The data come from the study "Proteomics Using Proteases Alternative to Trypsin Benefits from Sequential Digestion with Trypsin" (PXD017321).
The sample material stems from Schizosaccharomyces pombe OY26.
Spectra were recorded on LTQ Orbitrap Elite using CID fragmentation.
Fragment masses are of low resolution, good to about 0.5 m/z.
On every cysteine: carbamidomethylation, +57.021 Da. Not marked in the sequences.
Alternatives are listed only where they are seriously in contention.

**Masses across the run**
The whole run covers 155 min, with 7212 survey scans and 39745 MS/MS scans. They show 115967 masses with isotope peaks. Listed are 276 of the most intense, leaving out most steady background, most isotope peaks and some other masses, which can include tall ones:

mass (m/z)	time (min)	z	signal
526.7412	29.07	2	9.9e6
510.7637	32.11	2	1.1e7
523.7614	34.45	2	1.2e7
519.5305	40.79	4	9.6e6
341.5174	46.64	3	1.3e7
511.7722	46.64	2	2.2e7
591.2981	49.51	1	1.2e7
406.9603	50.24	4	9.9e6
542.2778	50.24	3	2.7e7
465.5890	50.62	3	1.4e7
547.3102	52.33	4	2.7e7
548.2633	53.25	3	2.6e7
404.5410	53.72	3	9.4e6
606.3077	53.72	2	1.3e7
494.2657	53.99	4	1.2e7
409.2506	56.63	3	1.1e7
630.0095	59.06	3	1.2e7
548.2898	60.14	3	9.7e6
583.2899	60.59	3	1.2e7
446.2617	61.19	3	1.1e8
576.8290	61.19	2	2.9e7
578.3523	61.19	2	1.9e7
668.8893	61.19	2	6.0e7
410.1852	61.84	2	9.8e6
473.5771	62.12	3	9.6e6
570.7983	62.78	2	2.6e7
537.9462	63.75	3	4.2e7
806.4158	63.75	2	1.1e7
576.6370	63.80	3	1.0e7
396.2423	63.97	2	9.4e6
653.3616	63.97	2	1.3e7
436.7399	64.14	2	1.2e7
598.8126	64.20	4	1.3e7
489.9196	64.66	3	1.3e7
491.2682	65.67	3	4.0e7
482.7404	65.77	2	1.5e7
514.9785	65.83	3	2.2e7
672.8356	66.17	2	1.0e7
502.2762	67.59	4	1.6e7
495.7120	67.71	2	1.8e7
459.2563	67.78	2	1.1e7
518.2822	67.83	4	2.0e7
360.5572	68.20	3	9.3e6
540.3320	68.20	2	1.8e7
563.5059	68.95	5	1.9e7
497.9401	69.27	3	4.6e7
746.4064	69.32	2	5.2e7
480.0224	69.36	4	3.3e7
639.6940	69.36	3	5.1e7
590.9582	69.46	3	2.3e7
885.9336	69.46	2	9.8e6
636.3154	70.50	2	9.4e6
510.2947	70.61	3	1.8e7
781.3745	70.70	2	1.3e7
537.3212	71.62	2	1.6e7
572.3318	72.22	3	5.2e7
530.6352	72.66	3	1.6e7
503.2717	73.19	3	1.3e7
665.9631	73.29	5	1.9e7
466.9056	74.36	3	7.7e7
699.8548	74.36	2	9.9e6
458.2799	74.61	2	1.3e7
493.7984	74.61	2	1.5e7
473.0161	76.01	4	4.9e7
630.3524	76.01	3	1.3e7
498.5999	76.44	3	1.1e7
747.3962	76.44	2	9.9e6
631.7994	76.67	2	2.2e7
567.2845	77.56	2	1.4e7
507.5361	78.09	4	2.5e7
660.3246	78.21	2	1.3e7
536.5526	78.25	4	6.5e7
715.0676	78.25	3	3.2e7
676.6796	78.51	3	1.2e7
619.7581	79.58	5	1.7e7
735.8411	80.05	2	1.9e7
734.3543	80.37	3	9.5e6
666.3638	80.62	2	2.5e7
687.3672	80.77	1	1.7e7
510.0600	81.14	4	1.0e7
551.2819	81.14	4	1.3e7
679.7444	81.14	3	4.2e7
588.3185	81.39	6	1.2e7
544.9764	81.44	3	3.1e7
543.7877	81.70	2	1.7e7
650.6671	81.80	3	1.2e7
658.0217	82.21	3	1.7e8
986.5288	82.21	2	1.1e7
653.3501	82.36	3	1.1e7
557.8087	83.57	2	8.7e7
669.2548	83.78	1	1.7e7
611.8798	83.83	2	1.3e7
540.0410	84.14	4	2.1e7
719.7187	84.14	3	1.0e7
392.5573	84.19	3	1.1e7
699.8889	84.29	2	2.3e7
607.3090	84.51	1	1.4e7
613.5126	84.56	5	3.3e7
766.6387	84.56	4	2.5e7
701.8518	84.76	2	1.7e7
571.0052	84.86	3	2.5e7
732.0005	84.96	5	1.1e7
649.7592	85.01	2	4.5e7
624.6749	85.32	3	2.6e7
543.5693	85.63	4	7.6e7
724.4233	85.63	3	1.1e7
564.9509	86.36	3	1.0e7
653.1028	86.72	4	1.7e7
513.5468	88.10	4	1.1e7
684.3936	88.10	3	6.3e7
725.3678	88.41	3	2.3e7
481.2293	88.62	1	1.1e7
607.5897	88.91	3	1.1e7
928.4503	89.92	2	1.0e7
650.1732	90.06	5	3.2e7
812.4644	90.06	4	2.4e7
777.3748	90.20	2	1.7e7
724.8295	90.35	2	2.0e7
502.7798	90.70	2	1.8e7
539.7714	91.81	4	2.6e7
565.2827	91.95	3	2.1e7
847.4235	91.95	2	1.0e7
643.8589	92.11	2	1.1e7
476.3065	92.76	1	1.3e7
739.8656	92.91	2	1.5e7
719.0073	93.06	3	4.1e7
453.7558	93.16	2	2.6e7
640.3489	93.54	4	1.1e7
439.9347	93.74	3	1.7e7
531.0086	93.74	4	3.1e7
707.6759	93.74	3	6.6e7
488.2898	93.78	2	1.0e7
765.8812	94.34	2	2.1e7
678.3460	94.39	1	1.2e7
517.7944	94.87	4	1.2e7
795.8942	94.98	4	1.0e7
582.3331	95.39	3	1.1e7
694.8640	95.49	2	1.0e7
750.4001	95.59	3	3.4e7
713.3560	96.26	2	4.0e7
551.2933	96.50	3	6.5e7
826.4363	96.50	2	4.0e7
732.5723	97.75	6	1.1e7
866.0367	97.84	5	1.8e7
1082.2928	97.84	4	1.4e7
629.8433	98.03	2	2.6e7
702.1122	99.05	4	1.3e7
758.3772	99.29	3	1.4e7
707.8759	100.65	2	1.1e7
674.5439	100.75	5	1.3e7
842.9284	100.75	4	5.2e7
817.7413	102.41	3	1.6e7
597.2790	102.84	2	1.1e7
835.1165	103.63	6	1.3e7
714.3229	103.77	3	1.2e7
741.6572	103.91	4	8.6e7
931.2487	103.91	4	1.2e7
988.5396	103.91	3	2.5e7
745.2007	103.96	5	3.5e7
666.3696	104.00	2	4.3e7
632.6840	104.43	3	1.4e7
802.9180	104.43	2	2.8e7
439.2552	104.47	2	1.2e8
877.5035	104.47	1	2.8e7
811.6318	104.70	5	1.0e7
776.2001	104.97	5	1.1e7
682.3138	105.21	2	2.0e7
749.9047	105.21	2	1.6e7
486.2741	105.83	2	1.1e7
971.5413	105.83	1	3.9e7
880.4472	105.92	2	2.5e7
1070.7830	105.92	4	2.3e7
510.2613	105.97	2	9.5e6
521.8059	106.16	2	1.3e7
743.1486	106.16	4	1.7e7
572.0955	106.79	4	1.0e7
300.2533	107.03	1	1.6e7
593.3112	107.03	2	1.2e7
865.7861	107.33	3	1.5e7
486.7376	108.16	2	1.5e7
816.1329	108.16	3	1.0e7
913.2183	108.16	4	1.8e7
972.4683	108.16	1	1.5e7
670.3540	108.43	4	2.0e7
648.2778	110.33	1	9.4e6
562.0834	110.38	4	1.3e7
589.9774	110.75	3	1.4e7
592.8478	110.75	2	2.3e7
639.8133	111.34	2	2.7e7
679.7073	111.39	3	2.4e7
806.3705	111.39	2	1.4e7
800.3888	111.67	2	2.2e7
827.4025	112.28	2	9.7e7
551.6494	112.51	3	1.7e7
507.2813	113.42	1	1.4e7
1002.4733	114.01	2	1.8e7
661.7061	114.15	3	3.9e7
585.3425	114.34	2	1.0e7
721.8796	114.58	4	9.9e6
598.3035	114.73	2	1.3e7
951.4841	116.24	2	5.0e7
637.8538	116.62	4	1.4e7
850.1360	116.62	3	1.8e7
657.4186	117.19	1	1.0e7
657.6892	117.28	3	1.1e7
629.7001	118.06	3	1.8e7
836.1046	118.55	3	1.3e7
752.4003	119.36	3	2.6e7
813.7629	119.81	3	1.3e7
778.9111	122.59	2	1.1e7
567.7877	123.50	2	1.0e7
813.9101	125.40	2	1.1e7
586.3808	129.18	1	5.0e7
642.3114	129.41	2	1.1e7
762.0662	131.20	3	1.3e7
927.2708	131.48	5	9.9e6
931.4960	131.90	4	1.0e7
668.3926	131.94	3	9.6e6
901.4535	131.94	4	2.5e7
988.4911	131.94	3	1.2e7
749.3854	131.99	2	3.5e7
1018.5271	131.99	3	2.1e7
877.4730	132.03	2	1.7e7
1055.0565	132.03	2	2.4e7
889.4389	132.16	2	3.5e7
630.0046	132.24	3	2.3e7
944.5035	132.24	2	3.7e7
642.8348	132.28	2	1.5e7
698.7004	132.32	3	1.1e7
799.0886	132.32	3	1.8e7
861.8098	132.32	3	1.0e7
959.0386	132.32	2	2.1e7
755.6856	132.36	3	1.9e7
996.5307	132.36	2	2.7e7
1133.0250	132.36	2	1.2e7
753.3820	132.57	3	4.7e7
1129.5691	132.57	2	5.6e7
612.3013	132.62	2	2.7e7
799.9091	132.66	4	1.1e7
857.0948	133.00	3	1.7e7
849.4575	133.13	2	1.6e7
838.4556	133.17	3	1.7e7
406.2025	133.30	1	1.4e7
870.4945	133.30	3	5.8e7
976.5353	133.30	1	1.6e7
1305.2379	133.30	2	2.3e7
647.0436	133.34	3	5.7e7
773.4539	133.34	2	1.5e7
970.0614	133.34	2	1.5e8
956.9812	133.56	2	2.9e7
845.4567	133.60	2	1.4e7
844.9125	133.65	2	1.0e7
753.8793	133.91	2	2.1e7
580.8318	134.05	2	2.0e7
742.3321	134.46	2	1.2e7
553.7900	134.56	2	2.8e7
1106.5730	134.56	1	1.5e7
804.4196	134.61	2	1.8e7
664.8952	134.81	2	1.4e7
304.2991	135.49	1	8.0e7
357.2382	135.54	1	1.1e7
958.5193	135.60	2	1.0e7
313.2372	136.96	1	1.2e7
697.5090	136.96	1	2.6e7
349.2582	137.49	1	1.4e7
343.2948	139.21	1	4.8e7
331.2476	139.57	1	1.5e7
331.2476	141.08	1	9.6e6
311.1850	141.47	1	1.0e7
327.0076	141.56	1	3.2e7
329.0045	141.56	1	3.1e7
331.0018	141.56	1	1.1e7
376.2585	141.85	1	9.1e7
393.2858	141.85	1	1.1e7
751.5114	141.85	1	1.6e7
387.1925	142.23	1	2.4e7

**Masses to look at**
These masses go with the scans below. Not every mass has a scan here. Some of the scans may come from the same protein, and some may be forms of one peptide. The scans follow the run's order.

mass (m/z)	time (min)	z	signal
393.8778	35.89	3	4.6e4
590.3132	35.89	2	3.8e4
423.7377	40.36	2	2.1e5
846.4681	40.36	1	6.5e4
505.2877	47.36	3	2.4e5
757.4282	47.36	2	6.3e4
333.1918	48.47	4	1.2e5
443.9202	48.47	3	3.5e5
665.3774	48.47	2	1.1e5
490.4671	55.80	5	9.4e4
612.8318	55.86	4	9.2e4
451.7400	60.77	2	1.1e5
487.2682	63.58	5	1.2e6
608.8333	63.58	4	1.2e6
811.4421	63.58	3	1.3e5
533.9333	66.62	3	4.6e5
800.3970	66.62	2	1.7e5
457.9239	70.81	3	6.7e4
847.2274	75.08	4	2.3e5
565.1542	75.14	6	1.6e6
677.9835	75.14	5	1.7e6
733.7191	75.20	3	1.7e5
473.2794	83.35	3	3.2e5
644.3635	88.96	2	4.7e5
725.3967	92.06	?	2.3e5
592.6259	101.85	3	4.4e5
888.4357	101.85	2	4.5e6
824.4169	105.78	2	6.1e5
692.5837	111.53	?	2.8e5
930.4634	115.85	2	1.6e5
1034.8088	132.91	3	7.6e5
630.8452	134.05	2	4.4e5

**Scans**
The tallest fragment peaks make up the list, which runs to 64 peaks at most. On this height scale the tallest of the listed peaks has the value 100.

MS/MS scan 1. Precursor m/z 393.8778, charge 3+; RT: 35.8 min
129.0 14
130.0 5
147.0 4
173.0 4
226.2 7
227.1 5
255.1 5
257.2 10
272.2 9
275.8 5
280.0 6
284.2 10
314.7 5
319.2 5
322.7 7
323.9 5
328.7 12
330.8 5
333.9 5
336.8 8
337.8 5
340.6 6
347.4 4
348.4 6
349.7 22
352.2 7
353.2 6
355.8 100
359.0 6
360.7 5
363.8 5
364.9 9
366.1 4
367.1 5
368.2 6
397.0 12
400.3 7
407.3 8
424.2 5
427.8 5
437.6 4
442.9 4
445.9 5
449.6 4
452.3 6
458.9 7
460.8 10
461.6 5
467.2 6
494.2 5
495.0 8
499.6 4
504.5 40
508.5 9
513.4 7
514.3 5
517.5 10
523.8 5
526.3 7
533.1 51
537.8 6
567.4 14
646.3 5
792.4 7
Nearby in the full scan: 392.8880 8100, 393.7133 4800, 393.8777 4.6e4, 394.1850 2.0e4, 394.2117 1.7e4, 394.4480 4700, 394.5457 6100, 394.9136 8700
Putative IDs:
1. DGSKPKCFLK: 99%
From: Uncharacterized membrane protein C16E9.09c (SPBC16E9.09c, O14324)
Labelled peaks: 147.0 (y1); 173.0 (b2); 284.2 (y4^2); 336.8 (y8^3); 348.4 (y5^2); 355.8 (y9^3); 397.0 (y6^2); 407.3 (y3); 460.8 (y7^2 or b8^2); 504.5 (y8^2); 508.5 (b9-H2O^2); 517.5 (b9^2); 533.1 (y9^2); 567.4 (y4); 792.4 (y6)

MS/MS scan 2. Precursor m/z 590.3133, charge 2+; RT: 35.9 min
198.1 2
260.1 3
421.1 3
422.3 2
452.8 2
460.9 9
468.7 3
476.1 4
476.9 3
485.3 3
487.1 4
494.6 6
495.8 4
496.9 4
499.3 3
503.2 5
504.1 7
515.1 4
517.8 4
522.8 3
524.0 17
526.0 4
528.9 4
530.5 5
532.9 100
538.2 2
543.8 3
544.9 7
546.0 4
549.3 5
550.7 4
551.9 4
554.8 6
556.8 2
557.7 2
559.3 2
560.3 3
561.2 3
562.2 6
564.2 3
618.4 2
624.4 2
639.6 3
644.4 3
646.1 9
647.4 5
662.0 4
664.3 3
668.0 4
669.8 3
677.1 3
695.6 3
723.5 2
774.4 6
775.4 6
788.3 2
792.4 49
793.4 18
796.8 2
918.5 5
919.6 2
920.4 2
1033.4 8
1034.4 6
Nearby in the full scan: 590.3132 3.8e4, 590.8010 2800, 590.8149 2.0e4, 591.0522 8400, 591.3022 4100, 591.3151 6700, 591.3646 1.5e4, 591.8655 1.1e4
Putative IDs:
1. DGSKPKCFLK: 99%
From: Uncharacterized membrane protein C16E9.09c (SPBC16E9.09c, O14324)
Labelled peaks: 460.9 (y7^2 or b8^2); 485.3 (b5); 524.0 (y9-H2O^2); 532.9 (y9^2); 549.3 (y4-H2O); 792.4 (y6); 793.4 (y6 M+1); 1033.4 (b9)

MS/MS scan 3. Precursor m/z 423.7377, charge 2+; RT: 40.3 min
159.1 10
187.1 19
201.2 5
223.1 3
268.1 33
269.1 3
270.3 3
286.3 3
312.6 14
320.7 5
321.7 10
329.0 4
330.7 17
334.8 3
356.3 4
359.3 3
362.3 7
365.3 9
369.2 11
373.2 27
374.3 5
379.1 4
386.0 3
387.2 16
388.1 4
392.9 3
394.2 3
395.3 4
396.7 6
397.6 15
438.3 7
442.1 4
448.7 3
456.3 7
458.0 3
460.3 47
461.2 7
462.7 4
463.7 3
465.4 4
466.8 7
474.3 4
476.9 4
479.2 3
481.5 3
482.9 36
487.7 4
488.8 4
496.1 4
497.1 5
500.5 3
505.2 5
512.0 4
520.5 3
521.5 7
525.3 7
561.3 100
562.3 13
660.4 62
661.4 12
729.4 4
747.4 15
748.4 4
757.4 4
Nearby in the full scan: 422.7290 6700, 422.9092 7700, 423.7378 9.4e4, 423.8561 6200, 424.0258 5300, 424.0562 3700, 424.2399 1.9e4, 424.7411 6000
Putative IDs:
1. VSVTSPTR: 99%
From: UPF0619 GPI-anchored membrane protein C1322.10 (SPCC1322.10, O94549)
Labelled peaks: 159.1 (a2); 187.1 (b2); 268.1 (b3-H2O); 321.7 (y6-H2O^2); 330.7 (y6^2); 365.3 (y7-H2O^2); 369.2 (b4-H2O); 373.2 (y3); 387.2 (b4); 388.1 (b4 M+1); 456.3 (b5-H2O); 460.3 (y4); 461.2 (y4 M+1); 474.3 (b5); 561.3 (y5); 562.3 (y5 M+1); 660.4 (y6); 661.4 (y6 M+1); 729.4 (y7-H2O); 747.4 (y7); 748.4 (y7 M+1)

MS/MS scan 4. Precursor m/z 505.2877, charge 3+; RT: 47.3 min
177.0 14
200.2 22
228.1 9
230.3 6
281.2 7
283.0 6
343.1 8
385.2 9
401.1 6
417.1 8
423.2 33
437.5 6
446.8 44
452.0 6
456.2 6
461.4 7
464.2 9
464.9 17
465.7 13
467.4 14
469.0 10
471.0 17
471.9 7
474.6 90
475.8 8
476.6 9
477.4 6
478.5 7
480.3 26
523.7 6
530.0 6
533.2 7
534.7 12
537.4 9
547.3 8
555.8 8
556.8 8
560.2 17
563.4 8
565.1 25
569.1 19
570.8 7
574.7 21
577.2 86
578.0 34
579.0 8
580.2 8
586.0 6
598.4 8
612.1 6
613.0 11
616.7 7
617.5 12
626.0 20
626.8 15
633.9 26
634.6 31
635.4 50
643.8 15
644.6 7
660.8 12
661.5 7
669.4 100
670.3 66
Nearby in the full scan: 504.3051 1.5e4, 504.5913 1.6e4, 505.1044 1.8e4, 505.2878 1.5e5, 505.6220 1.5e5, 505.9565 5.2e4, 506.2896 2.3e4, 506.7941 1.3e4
Putative IDs:
1. NIQKKYGIAHLATG: 99%
From: Adenylate kinase (adk1, P33075)
Labelled peaks: 177.0 (y2); 200.2 (a2); 228.1 (b2); 423.2 (b11^3); 446.8 (b12^3); 452.0 (y9^2); 577.2 (b10^2); 580.2 (y11^2); 633.9 (b11^2); 643.8 (y12^2); 669.4 (b12^2)

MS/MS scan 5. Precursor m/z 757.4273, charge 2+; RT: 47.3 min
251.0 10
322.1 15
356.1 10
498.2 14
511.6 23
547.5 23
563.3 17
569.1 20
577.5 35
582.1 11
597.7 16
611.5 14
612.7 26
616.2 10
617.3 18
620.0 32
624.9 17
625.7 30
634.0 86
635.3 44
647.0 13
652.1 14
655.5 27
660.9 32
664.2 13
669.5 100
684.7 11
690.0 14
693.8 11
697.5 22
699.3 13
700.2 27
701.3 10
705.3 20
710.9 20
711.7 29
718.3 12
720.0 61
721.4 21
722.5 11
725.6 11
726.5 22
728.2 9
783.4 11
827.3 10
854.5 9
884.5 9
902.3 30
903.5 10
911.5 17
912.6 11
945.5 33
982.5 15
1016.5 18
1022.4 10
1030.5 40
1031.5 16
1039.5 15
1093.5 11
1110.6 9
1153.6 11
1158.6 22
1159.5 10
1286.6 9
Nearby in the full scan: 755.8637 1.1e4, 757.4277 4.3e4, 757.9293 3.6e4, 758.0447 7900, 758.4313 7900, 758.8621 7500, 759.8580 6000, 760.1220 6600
Same neutral mass as scan 4, at another charge and at about the same time. Shared peaks include scan 4's b10^2, b11^2 and b12^2.
Putative IDs:
1. NIQKKYGIAHLATG: 99%
From: Adenylate kinase (adk1, P33075)
Labelled peaks: 356.1 (b3); 498.2 (y5); 569.1 (y6); 577.5 (b10^2); 634.0 (b11^2); 669.5 (b12^2); 720.0 (b13^2); 902.3 (y9); 903.5 (y9 M+1); 945.5 (b8); 1016.5 (b9); 1030.5 (y10); 1031.5 (y10 M+1); 1153.6 (b10); 1158.6 (y11); 1159.5 (y11 M+1); 1286.6 (y12)

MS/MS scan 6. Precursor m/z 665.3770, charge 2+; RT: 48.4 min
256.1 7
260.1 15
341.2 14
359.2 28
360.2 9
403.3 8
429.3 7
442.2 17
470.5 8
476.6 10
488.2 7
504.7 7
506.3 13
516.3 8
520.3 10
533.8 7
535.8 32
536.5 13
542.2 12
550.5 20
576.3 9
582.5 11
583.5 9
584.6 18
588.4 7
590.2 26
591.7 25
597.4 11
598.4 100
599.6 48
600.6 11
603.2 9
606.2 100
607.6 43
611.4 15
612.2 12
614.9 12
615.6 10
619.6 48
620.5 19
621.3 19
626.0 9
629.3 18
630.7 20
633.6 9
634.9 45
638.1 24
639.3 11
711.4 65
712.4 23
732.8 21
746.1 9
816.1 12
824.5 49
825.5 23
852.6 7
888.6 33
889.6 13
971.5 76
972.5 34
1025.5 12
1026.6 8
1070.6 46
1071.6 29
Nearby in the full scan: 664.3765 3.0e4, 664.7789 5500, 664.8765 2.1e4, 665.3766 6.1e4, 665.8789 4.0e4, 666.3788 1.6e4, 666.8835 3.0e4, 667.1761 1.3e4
Putative IDs:
1. MKVFLIRHGQT: 99%
From: Probable phosphatase C1687.21 (SPAC1687.21, O94461)
Labelled peaks: 260.1 (b2); 341.2 (b3-H2O); 359.2 (b3); 360.2 (b3 M+1); 442.2 (y4); 488.2 (b4-H2O); 506.3 (b4); 535.8 (y9^2); 598.4 (y5); 599.6 (y5 M+1); 711.4 (y6); 712.4 (y6 M+1); 824.5 (y7); 825.5 (y7 M+1); 888.6 (b7); 889.6 (b7 M+1); 971.5 (y8); 972.5 (y8 M+1); 1025.5 (b8); 1026.6 (b8 M+1); 1070.6 (y9); 1071.6 (y9 M+1)

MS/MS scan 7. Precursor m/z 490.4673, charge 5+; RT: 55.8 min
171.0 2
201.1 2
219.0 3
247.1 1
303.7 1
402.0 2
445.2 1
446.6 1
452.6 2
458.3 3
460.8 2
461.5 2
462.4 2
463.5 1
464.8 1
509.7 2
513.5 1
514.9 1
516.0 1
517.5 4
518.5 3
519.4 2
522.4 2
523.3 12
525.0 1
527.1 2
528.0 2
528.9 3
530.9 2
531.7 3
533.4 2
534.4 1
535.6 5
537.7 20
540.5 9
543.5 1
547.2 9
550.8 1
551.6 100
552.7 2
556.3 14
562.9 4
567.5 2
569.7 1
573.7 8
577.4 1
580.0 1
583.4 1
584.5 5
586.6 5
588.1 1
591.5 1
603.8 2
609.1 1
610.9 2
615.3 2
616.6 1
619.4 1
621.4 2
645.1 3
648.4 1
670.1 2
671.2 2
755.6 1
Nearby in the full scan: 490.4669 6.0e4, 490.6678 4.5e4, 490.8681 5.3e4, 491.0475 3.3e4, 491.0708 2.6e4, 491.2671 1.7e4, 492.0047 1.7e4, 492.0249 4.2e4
Putative IDs:
1. DMLRSQVARQTELGKEAKKIM[Oxidation]: 70%
2. DM[Oxidation]LRSQVARQTELGKEAKKIM: 15%
From: Adenylate kinase (adk1, P33075)
Labelled peaks (first sequence): 219.0 (a2); 523.3 (b14-H2O^3); 540.5 (y14^3); 573.7 (y15^3 or y10-NH3^2)

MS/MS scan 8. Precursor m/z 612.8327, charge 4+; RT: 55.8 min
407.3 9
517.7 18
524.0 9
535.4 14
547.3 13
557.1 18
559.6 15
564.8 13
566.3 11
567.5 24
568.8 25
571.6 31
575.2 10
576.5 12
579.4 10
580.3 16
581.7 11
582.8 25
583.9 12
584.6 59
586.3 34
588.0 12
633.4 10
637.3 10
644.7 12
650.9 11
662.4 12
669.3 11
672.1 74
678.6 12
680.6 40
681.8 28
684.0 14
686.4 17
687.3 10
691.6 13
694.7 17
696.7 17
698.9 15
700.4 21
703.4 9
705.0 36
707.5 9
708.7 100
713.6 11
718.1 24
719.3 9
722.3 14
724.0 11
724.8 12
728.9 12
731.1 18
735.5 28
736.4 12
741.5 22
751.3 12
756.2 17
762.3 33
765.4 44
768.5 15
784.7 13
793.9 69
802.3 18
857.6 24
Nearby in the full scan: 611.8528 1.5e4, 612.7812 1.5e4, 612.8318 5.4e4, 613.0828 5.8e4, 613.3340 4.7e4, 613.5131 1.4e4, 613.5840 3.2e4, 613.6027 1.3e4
Putative IDs:
1. DMLRSQVARQTELGKEAKKIM[Oxidation]: 99%
From: Adenylate kinase (adk1, P33075)
Labelled peaks: 407.3 (y3); 535.4 (y4); 586.3 (b5-NH3); 708.7 (b12^2); 735.5 (y6); 736.4 (y6 M+1); 793.9 (b14^2); 857.6 (b15^2)

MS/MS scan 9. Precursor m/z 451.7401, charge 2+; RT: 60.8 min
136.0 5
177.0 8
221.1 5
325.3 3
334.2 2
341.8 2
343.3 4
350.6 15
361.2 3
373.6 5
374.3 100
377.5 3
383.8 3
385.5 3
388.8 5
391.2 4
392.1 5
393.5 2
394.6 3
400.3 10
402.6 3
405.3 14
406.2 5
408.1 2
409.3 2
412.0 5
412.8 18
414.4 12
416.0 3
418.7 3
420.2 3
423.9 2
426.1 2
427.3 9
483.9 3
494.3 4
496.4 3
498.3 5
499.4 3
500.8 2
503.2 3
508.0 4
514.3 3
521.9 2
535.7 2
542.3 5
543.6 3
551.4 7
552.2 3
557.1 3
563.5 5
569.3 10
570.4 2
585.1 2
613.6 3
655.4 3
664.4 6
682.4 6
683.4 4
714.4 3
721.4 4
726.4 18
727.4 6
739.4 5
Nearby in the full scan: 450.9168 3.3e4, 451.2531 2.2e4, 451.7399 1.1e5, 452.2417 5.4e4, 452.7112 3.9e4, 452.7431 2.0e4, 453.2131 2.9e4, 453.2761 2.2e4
Relative to scan 5, this peptide measures about 611.37 Da lighter. Recurring here: that scan's y5 and y6. Moved by the same mass, divided by the ion's charge: that scan's b8 to 334.2 (b3 here), b9 to 405.3 (b4 here), b10 to 542.3 (b5 here), b13^2 to 414.4 (b8^2 here).
Putative IDs:
1. YGIAHLATG: 99%
From: Adenylate kinase (adk1, P33075)
Labelled peaks: 177.0 (y2); 221.1 (b2); 334.2 (b3); 343.3 (y4-H2O); 361.2 (y4); 405.3 (b4); 406.2 (b4 M+1); 414.4 (b8^2); 498.3 (y5); 542.3 (b5); 551.4 (y6-H2O); 552.2 (y6-H2O M+1); 569.3 (y6); 570.4 (y6 M+1); 655.4 (b6); 664.4 (y7-H2O); 682.4 (y7); 721.4 (y8-H2O); 726.4 (b7); 727.4 (b7 M+1); 739.4 (y8)

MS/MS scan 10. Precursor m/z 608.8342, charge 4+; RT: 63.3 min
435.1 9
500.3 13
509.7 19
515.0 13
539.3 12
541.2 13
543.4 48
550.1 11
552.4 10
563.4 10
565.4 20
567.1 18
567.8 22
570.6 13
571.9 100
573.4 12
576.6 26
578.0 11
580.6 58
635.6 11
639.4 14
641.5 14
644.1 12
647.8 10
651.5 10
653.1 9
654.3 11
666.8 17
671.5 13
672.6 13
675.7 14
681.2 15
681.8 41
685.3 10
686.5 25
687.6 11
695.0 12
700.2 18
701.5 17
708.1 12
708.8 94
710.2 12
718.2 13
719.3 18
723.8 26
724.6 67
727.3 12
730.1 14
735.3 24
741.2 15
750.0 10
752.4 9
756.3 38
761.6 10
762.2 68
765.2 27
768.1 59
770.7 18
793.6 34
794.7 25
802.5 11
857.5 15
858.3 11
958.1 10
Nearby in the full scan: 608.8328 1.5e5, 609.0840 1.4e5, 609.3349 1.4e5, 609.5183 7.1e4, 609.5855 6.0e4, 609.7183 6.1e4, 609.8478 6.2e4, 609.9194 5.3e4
Against scan 8, the neutral mass is about 15.99 Da lighter. Shared peaks include scan 8's b12^2, b14^2 and b15^2. Shifted by that mass: scan 8's y6 to 719.3.
Putative IDs:
1. DMLRSQVARQTELGKEAKKIM: 99%
From: Adenylate kinase (adk1, P33075)
Labelled peaks: 644.1 (b11^2); 681.8 (b18^3); 708.8 (b12^2); 719.3 (y6); 765.2 (b13^2); 793.6 (b14^2); 857.5 (b15^2)

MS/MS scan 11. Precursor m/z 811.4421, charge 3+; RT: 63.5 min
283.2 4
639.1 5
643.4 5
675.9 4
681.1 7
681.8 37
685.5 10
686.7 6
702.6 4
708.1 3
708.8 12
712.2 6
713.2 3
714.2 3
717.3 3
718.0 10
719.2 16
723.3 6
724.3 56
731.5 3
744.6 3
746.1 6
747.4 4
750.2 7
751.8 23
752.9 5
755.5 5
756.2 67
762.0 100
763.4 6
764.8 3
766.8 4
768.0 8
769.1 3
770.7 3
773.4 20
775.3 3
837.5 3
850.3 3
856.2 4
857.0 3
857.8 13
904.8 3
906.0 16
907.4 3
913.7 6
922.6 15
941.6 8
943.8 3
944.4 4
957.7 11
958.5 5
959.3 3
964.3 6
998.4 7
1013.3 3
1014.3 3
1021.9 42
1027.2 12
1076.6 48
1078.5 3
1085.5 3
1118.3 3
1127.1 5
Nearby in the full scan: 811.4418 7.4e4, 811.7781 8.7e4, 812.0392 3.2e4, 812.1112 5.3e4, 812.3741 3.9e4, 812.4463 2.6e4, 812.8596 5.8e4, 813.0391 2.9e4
Same neutral mass as scan 10, at another charge and at about the same time. Recurring here: that scan's b12^2, b15^2, b18^3 and y6.
Putative IDs:
1. DMLRSQVARQTELGKEAKKIM: 99%
From: Adenylate kinase (adk1, P33075)
Labelled peaks: 681.8 (b18^3); 708.8 (b12^2); 719.2 (y6); 724.3 (b19^3); 731.5 (b6); 762.0 (b20^3); 773.4 (y20^3); 857.8 (b15^2); 957.7 (b17^2); 1021.9 (b18^2); 1076.6 (b19-H2O^2)

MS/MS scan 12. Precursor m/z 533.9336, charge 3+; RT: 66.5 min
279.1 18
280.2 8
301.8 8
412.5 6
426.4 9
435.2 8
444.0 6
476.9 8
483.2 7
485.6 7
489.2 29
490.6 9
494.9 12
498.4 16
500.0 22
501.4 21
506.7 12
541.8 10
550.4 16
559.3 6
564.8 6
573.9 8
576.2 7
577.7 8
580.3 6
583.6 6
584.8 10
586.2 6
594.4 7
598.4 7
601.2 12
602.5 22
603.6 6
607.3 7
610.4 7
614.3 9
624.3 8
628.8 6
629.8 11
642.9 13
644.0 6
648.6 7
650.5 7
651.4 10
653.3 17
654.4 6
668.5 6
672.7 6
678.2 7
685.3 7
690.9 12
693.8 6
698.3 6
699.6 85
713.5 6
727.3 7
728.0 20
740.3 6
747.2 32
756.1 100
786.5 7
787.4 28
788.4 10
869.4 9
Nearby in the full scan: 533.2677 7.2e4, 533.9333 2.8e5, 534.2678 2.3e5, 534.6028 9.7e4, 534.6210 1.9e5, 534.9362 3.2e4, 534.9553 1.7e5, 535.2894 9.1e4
Putative IDs:
1. DASHLESEETGKLIA: 99%
From: Probable phosphatase C1687.21 (SPAC1687.21, O94461)
Labelled peaks: 426.4 (y4-H2O or b8-H2O^2); 435.2 (b8^2); 500.0 (b9^2); 501.4 (y5); 550.4 (b10^2); 602.5 (y6); 603.6 (y6 M+1); 642.9 (b12^2); 653.3 (b6); 654.4 (b6 M+1); 699.6 (b13^2); 740.3 (b7); 747.2 (b14-H2O^2); 756.1 (b14^2); 869.4 (b8)

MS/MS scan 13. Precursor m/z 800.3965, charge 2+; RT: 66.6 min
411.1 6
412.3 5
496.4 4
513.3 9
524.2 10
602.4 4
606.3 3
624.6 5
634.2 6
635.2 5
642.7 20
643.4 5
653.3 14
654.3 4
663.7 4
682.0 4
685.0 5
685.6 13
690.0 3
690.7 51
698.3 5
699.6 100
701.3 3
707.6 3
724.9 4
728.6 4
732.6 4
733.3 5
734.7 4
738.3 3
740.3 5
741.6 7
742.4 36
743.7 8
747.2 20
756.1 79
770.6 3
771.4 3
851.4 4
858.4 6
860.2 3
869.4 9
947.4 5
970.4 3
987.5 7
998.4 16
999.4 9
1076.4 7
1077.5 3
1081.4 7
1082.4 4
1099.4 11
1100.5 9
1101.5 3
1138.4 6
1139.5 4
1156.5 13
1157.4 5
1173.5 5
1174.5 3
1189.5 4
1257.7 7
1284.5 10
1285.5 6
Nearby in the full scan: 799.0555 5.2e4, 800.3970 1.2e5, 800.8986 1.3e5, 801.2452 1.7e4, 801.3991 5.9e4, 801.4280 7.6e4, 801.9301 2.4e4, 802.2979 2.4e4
The same neutral mass as scan 12, in a different charge state and at about the same time. Shared peaks include that scan's b6, b7, b8, b12^2, b13^2, b14^2 and y6.
Putative IDs:
1. DASHLESEETGKLIA: 99%
From: Probable phosphatase C1687.21 (SPAC1687.21, O94461)
Labelled peaks: 411.1 (b4); 524.2 (b5); 602.4 (y6); 642.7 (b12^2); 653.3 (b6); 654.3 (b6 M+1); 699.6 (b13^2); 740.3 (b7); 756.1 (b14^2); 869.4 (b8); 947.4 (y9); 970.4 (a9); 998.4 (b9); 999.4 (b9 M+1); 1076.4 (y10); 1077.5 (y10 M+1); 1081.4 (b10-H2O); 1082.4 (b10-H2O M+1); 1099.4 (b10); 1100.5 (b10 M+1); 1138.4 (b11-H2O); 1139.5 (b11-H2O M+1); 1156.5 (b11); 1157.4 (b11 M+1); 1284.5 (b12); 1285.5 (b12 M+1)

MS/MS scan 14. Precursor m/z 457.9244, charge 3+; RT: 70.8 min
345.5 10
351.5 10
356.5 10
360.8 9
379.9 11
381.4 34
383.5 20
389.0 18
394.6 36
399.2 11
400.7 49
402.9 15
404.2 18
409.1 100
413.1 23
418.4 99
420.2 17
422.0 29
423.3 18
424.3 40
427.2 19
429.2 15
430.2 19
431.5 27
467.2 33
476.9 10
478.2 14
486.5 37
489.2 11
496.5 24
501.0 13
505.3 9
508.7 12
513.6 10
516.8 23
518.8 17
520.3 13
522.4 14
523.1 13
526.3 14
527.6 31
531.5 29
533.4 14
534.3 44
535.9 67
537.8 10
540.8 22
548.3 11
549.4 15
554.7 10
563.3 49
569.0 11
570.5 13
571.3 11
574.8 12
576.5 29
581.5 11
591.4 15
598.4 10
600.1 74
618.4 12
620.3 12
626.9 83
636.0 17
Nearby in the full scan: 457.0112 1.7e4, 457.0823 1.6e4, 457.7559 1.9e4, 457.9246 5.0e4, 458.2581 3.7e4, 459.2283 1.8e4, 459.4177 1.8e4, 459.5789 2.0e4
Relative to scan 6, the neutral mass is about 42.01 Da heavier. Shared peaks include that scan's y5 and y9^2. Shifted by that mass: scan 6's b4 to 548.3.
Putative IDs:
1. [Acetyl]-MKVFLIRHGQT: 99%
From: Probable phosphatase C1687.21 (SPAC1687.21, O94461)
Labelled peaks: 486.5 (y8^2); 534.3 (b8^2); 535.9 (y9^2); 548.3 (b4); 563.3 (b9^2); 598.4 (y5); 600.1 (y10^2); 626.9 (b10^2)

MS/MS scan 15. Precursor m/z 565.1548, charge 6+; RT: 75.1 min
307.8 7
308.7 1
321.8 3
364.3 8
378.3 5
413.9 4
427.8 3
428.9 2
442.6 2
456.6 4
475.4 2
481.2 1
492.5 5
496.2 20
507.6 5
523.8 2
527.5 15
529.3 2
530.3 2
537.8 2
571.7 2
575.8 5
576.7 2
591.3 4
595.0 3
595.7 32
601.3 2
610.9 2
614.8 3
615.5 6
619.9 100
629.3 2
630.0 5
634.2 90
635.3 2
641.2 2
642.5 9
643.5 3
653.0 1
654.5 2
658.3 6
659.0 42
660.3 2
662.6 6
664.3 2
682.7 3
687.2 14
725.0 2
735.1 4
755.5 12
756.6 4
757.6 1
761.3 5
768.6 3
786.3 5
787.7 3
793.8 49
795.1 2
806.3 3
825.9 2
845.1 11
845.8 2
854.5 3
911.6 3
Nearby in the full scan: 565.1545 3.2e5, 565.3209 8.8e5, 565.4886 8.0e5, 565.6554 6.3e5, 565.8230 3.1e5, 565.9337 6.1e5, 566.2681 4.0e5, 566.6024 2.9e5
Putative IDs:
1. AGMRLILVGPPGAGKGTQAPNIQKKYGIAHLATG: 90%
From: Adenylate kinase (adk1, P33075)
Labelled peaks: 529.3 (b5); 642.5 (b6); 643.5 (b6 M+1); 755.5 (b7); 756.6 (b7 M+1); 793.8 (y24^3); 845.1 (y26^3); 854.5 (b8); 911.6 (b9)

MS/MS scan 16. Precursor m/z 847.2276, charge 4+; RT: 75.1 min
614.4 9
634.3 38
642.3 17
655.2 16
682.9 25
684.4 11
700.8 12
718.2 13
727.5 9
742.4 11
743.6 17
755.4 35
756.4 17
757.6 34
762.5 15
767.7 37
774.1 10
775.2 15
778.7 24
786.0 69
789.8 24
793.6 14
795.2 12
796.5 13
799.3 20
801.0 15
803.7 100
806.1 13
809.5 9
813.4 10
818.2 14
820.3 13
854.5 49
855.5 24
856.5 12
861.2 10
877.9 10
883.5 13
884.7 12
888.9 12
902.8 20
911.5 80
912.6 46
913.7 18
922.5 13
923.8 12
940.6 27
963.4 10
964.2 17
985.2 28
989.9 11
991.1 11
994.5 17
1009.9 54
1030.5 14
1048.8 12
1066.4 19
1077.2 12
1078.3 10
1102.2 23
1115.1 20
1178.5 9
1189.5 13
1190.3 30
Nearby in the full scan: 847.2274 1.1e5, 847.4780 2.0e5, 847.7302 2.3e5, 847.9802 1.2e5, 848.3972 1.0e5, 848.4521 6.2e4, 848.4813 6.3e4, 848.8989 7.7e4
Same neutral mass as scan 15, at another charge and at about the same time. Shared peaks include that scan's b6, b7, b8 and b9.
Putative IDs:
1. AGMRLILVGPPGAGKGTQAPNIQKKYGIAHLATG: 99%
From: Adenylate kinase (adk1, P33075)
Labelled peaks: 642.3 (b6); 755.4 (b7); 756.4 (b7 M+1); 757.6 (y14^2); 854.5 (b8); 855.5 (b8 M+1); 911.5 (b9); 912.6 (b9 M+1); 1030.5 (y10); 1048.8 (y20^2); 1077.2 (y21^2)

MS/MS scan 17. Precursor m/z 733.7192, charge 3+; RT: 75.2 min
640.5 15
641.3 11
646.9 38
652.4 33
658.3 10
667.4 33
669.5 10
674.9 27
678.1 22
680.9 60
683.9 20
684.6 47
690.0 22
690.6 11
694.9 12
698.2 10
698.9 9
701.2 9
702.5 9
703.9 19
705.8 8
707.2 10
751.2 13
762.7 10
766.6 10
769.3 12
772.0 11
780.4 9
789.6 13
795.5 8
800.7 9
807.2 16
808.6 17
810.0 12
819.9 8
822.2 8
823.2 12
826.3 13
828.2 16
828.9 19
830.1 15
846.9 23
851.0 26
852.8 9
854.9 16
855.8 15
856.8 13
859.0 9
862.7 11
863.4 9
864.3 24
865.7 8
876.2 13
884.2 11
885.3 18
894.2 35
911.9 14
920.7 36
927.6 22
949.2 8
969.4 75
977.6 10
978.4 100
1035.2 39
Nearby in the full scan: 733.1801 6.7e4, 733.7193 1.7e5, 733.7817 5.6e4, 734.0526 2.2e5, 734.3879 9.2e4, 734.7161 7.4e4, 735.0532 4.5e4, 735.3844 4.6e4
Putative IDs:
1. DIALGVAHRNPYKSSDETIL: 15%
2. TPHPDQLDIGFIVNAAKVTY: 10%
From: Small ribosomal subunit protein mS29 (rsm23, O59677), if the peptide is right
Labelled peaks (first sequence): 640.5 (b7); 652.4 (b18^3); 780.4 (y13^2); 865.7 (y15^2); 894.2 (y16^2); 927.6 (b17^2); 978.4 (b18^2)

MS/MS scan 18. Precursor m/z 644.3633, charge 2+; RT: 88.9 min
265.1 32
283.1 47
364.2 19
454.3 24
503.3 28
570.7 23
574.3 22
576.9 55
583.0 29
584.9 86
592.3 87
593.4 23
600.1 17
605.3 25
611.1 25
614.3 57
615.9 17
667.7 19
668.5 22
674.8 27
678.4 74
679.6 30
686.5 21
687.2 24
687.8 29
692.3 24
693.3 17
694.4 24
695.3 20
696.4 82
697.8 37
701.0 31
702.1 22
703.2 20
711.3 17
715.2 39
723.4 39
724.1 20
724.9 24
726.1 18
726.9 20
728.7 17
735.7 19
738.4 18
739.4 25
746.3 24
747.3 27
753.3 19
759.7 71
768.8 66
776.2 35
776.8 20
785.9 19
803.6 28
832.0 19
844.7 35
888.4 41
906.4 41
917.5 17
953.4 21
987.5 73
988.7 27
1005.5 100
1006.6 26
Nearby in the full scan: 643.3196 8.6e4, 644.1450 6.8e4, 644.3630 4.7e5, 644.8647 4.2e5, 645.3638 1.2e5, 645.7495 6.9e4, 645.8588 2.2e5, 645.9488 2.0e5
Putative IDs:
1. ELKPEVPIVYT: 99%
From: Probable phosphatase C1687.21 (SPAC1687.21, O94461)
Labelled peaks: 283.1 (y2); 364.2 (y3-H2O); 574.3 (y5-H2O); 584.9 (b10^2); 592.3 (y5); 593.4 (y5 M+1); 696.4 (b6); 888.4 (b8-H2O); 906.4 (b8); 917.5 (y8); 987.5 (b9-H2O); 988.7 (b9-H2O M+1); 1005.5 (b9); 1006.6 (b9 M+1)

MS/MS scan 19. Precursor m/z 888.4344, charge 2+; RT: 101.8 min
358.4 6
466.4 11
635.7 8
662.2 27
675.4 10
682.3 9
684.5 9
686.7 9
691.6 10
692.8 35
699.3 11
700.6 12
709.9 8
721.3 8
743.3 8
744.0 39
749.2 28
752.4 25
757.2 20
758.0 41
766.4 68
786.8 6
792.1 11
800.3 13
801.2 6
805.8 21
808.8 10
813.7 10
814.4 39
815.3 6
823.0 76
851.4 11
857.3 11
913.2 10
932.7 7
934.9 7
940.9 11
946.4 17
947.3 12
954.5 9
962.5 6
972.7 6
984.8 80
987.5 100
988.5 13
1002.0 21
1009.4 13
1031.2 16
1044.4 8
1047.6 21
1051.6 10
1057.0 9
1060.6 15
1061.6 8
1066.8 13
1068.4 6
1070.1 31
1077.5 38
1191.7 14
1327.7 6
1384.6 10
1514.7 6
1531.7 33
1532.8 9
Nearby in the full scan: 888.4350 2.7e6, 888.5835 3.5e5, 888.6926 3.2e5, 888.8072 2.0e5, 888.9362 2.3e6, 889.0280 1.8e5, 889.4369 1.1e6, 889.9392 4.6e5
Putative IDs:
1. DEILNNPECKNGFIL: 95%
From: Adenylate kinase (adk1, P33075)
Labelled peaks: 358.4 (b3); 682.3 (b6-NH3); 691.6 (y6); 692.8 (b12^2); 699.3 (b6); 709.9 (y12^2); 766.4 (y13^2 or b13^2); 823.0 (b14^2); 851.4 (y7); 962.5 (y8-H2O); 1060.6 (y9-NH3); 1061.6 (y9-NH3 M+1); 1068.4 (b9-NH3); 1077.5 (y9); 1191.7 (y10); 1327.7 (b11); 1384.6 (b12); 1531.7 (y13 or b13)

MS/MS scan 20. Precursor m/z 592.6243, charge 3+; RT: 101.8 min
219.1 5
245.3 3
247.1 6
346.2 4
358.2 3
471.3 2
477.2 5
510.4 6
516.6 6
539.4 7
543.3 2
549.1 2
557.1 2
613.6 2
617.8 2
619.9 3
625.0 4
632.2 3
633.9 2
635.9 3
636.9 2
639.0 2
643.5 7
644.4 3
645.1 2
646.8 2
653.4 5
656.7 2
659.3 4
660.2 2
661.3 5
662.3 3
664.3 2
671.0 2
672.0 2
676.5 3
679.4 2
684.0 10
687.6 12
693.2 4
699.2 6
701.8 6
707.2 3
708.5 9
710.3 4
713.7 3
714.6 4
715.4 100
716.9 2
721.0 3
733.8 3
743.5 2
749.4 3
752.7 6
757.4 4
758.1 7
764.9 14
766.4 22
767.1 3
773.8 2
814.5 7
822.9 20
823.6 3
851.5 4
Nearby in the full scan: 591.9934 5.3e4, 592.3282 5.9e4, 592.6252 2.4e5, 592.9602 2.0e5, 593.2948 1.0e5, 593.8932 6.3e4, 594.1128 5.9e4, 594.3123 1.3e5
Same neutral mass as scan 19, in a different charge state and at about the same time. Shared peaks include scan 19's b3, b14^2 and y7.
Putative IDs:
1. DEILNNPECKNGFIL: 99%
From: Adenylate kinase (adk1, P33075)
Labelled peaks: 358.2 (b3); 471.3 (b4); 684.0 (b12-H2O^2); 766.4 (y13^2 or b13^2); 822.9 (b14^2); 851.5 (y7)

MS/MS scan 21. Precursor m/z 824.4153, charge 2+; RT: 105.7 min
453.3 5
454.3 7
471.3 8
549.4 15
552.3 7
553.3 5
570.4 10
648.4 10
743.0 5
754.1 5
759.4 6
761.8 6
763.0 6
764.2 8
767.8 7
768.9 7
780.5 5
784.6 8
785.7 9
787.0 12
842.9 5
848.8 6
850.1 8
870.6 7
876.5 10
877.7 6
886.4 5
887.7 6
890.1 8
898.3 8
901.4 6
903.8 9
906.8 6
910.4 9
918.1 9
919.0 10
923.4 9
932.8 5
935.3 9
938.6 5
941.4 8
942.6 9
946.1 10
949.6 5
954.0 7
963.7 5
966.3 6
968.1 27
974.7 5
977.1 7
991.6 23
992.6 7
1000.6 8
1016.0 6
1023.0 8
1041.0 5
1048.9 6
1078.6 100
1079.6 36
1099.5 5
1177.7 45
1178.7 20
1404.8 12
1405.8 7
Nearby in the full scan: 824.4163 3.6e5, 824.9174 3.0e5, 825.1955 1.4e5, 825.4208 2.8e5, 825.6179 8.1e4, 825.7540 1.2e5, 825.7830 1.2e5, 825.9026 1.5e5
Putative IDs:
1. DQGGLVSDDIVTGMIK: 99%
From: Adenylate kinase (adk1, P33075)
Labelled peaks: 453.3 (b5-H2O); 454.3 (b5-NH3); 471.3 (b5); 549.4 (y5); 552.3 (b6-H2O); 570.4 (b6); 648.4 (y6); 876.5 (y8); 877.7 (y8 M+1); 991.6 (y9); 992.6 (y9 M+1); 1000.6 (b10); 1078.6 (y10); 1079.6 (y10 M+1); 1099.5 (b11); 1177.7 (y11); 1178.7 (y11 M+1); 1404.8 (y14); 1405.8 (y14 M+1)

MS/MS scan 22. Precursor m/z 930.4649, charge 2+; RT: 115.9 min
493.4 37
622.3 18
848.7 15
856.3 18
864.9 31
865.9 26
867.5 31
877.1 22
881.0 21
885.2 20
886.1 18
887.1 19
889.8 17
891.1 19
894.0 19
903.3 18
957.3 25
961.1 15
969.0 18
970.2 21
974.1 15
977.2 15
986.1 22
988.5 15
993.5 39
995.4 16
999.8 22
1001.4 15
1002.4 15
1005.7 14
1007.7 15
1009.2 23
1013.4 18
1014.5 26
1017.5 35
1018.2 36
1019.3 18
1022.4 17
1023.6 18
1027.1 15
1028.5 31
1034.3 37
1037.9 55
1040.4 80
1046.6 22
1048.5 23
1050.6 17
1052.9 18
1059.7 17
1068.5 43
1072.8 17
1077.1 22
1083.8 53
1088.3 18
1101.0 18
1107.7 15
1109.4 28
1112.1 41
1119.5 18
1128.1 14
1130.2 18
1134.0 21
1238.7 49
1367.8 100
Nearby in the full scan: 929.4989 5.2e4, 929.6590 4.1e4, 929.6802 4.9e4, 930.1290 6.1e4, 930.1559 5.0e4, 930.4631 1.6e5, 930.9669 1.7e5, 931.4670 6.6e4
Putative IDs:
1. DSLQSVHILNMEPYTL: 75%
From: Small ribosomal subunit protein mS29 (rsm23, O59677), if the peptide is right
Labelled peaks: 493.4 (y4); 622.3 (y5); 867.5 (y7); 993.5 (b9); 1107.7 (b10); 1238.7 (b11); 1367.8 (b12)

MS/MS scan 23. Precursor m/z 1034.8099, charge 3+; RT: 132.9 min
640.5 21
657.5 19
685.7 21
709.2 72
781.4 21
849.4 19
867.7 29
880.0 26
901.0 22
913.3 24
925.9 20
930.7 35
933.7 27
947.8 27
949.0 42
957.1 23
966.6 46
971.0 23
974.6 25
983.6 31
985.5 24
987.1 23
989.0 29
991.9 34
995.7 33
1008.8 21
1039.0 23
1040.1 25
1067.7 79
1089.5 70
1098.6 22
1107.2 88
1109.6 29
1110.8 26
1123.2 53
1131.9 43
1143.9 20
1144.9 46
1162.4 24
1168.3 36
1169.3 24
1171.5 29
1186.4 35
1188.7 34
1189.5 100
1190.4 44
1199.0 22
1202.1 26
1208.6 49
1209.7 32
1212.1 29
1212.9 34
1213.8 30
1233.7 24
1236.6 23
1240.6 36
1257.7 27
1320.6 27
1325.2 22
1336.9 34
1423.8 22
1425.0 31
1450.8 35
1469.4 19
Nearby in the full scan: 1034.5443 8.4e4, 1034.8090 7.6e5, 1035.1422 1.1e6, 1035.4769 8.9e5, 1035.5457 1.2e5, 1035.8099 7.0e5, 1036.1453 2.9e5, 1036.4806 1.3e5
Putative IDs:
1. DLPTDGWQIYFNGATSQNQGSLAQSEQF: 90%
From: UPF0619 GPI-anchored membrane protein C1322.10 (SPCC1322.10, O94549)
Labelled peaks: 709.2 (y6); 913.3 (b8); 966.6 (y9); 1188.7 (b22-H2O^2); 1189.5 (b10); 1190.4 (b10 M+1); 1208.6 (y11); 1209.7 (y11 M+1); 1336.9 (y12 or b11); 1423.8 (y13); 1450.8 (b12); 1469.4 (b27^2)

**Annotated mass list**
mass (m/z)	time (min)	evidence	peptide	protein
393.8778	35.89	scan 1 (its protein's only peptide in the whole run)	DGSKPKCFLK	SPBC16E9.09c (rests on one peptide)
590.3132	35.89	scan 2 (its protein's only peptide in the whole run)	DGSKPKCFLK	SPBC16E9.09c (rests on one peptide)
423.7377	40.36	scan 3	VSVTSPTR	SPCC1322.10
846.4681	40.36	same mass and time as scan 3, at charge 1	VSVTSPTR	SPCC1322.10
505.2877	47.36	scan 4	NIQKKYGIAHLATG	adk1
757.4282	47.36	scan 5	NIQKKYGIAHLATG	adk1
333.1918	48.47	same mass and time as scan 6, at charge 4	MKVFLIRHGQT	SPAC1687.21
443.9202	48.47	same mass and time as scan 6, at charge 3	MKVFLIRHGQT	SPAC1687.21
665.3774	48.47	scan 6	MKVFLIRHGQT	SPAC1687.21
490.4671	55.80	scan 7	DMLRSQVARQTELGKEAKKIM[Oxidation] (site uncertain)	adk1
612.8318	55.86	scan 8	DMLRSQVARQTELGKEAKKIM[Oxidation]	adk1
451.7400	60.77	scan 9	YGIAHLATG	adk1
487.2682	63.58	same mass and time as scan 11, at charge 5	DMLRSQVARQTELGKEAKKIM	adk1
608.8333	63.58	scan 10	DMLRSQVARQTELGKEAKKIM	adk1
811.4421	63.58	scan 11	DMLRSQVARQTELGKEAKKIM	adk1
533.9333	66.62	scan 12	DASHLESEETGKLIA	SPAC1687.21
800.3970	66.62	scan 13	DASHLESEETGKLIA	SPAC1687.21
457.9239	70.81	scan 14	[Acetyl]-MKVFLIRHGQT	SPAC1687.21
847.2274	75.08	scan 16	AGMRLILVGPPGAGKGTQAPNIQKKYGIAHLATG	adk1
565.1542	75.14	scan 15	AGMRLILVGPPGAGKGTQAPNIQKKYGIAHLATG	adk1
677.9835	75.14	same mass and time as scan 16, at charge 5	AGMRLILVGPPGAGKGTQAPNIQKKYGIAHLATG	adk1
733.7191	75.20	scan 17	DIALGVAHRNPYKSSDETIL (only a guess)	rsm23, if the peptide is right
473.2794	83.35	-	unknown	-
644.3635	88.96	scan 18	ELKPEVPIVYT	SPAC1687.21
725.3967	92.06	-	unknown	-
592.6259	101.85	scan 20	DEILNNPECKNGFIL	adk1
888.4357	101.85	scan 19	DEILNNPECKNGFIL	adk1
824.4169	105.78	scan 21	DQGGLVSDDIVTGMIK	adk1
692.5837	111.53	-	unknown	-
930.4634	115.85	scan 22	DSLQSVHILNMEPYTL (uncertain)	rsm23, if the peptide is right
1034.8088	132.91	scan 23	DLPTDGWQIYFNGATSQNQGSLAQSEQF	SPCC1322.10
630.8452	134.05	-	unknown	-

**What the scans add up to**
- Scans 3 and 23: 2 peptides of UPF0619 GPI-anchored membrane protein C1322.10 (SPCC1322.10, O94549). These scans cover residues 21-28 and 88-115 of its 262 residues.
- Scans 4, 5, 7, 8, 9, 10, 11, 15, 16, 19, 20 and 21: 6 peptides of Adenylate kinase (adk1, P33075). These scans cover residues 2-87 of its 220 residues.
- Scans 6, 12, 13, 14 and 18: 3 peptides of Probable phosphatase C1687.21 (SPAC1687.21, O94461). These scans cover residues 1-11, 67-77 and 195-209 of its 209 residues.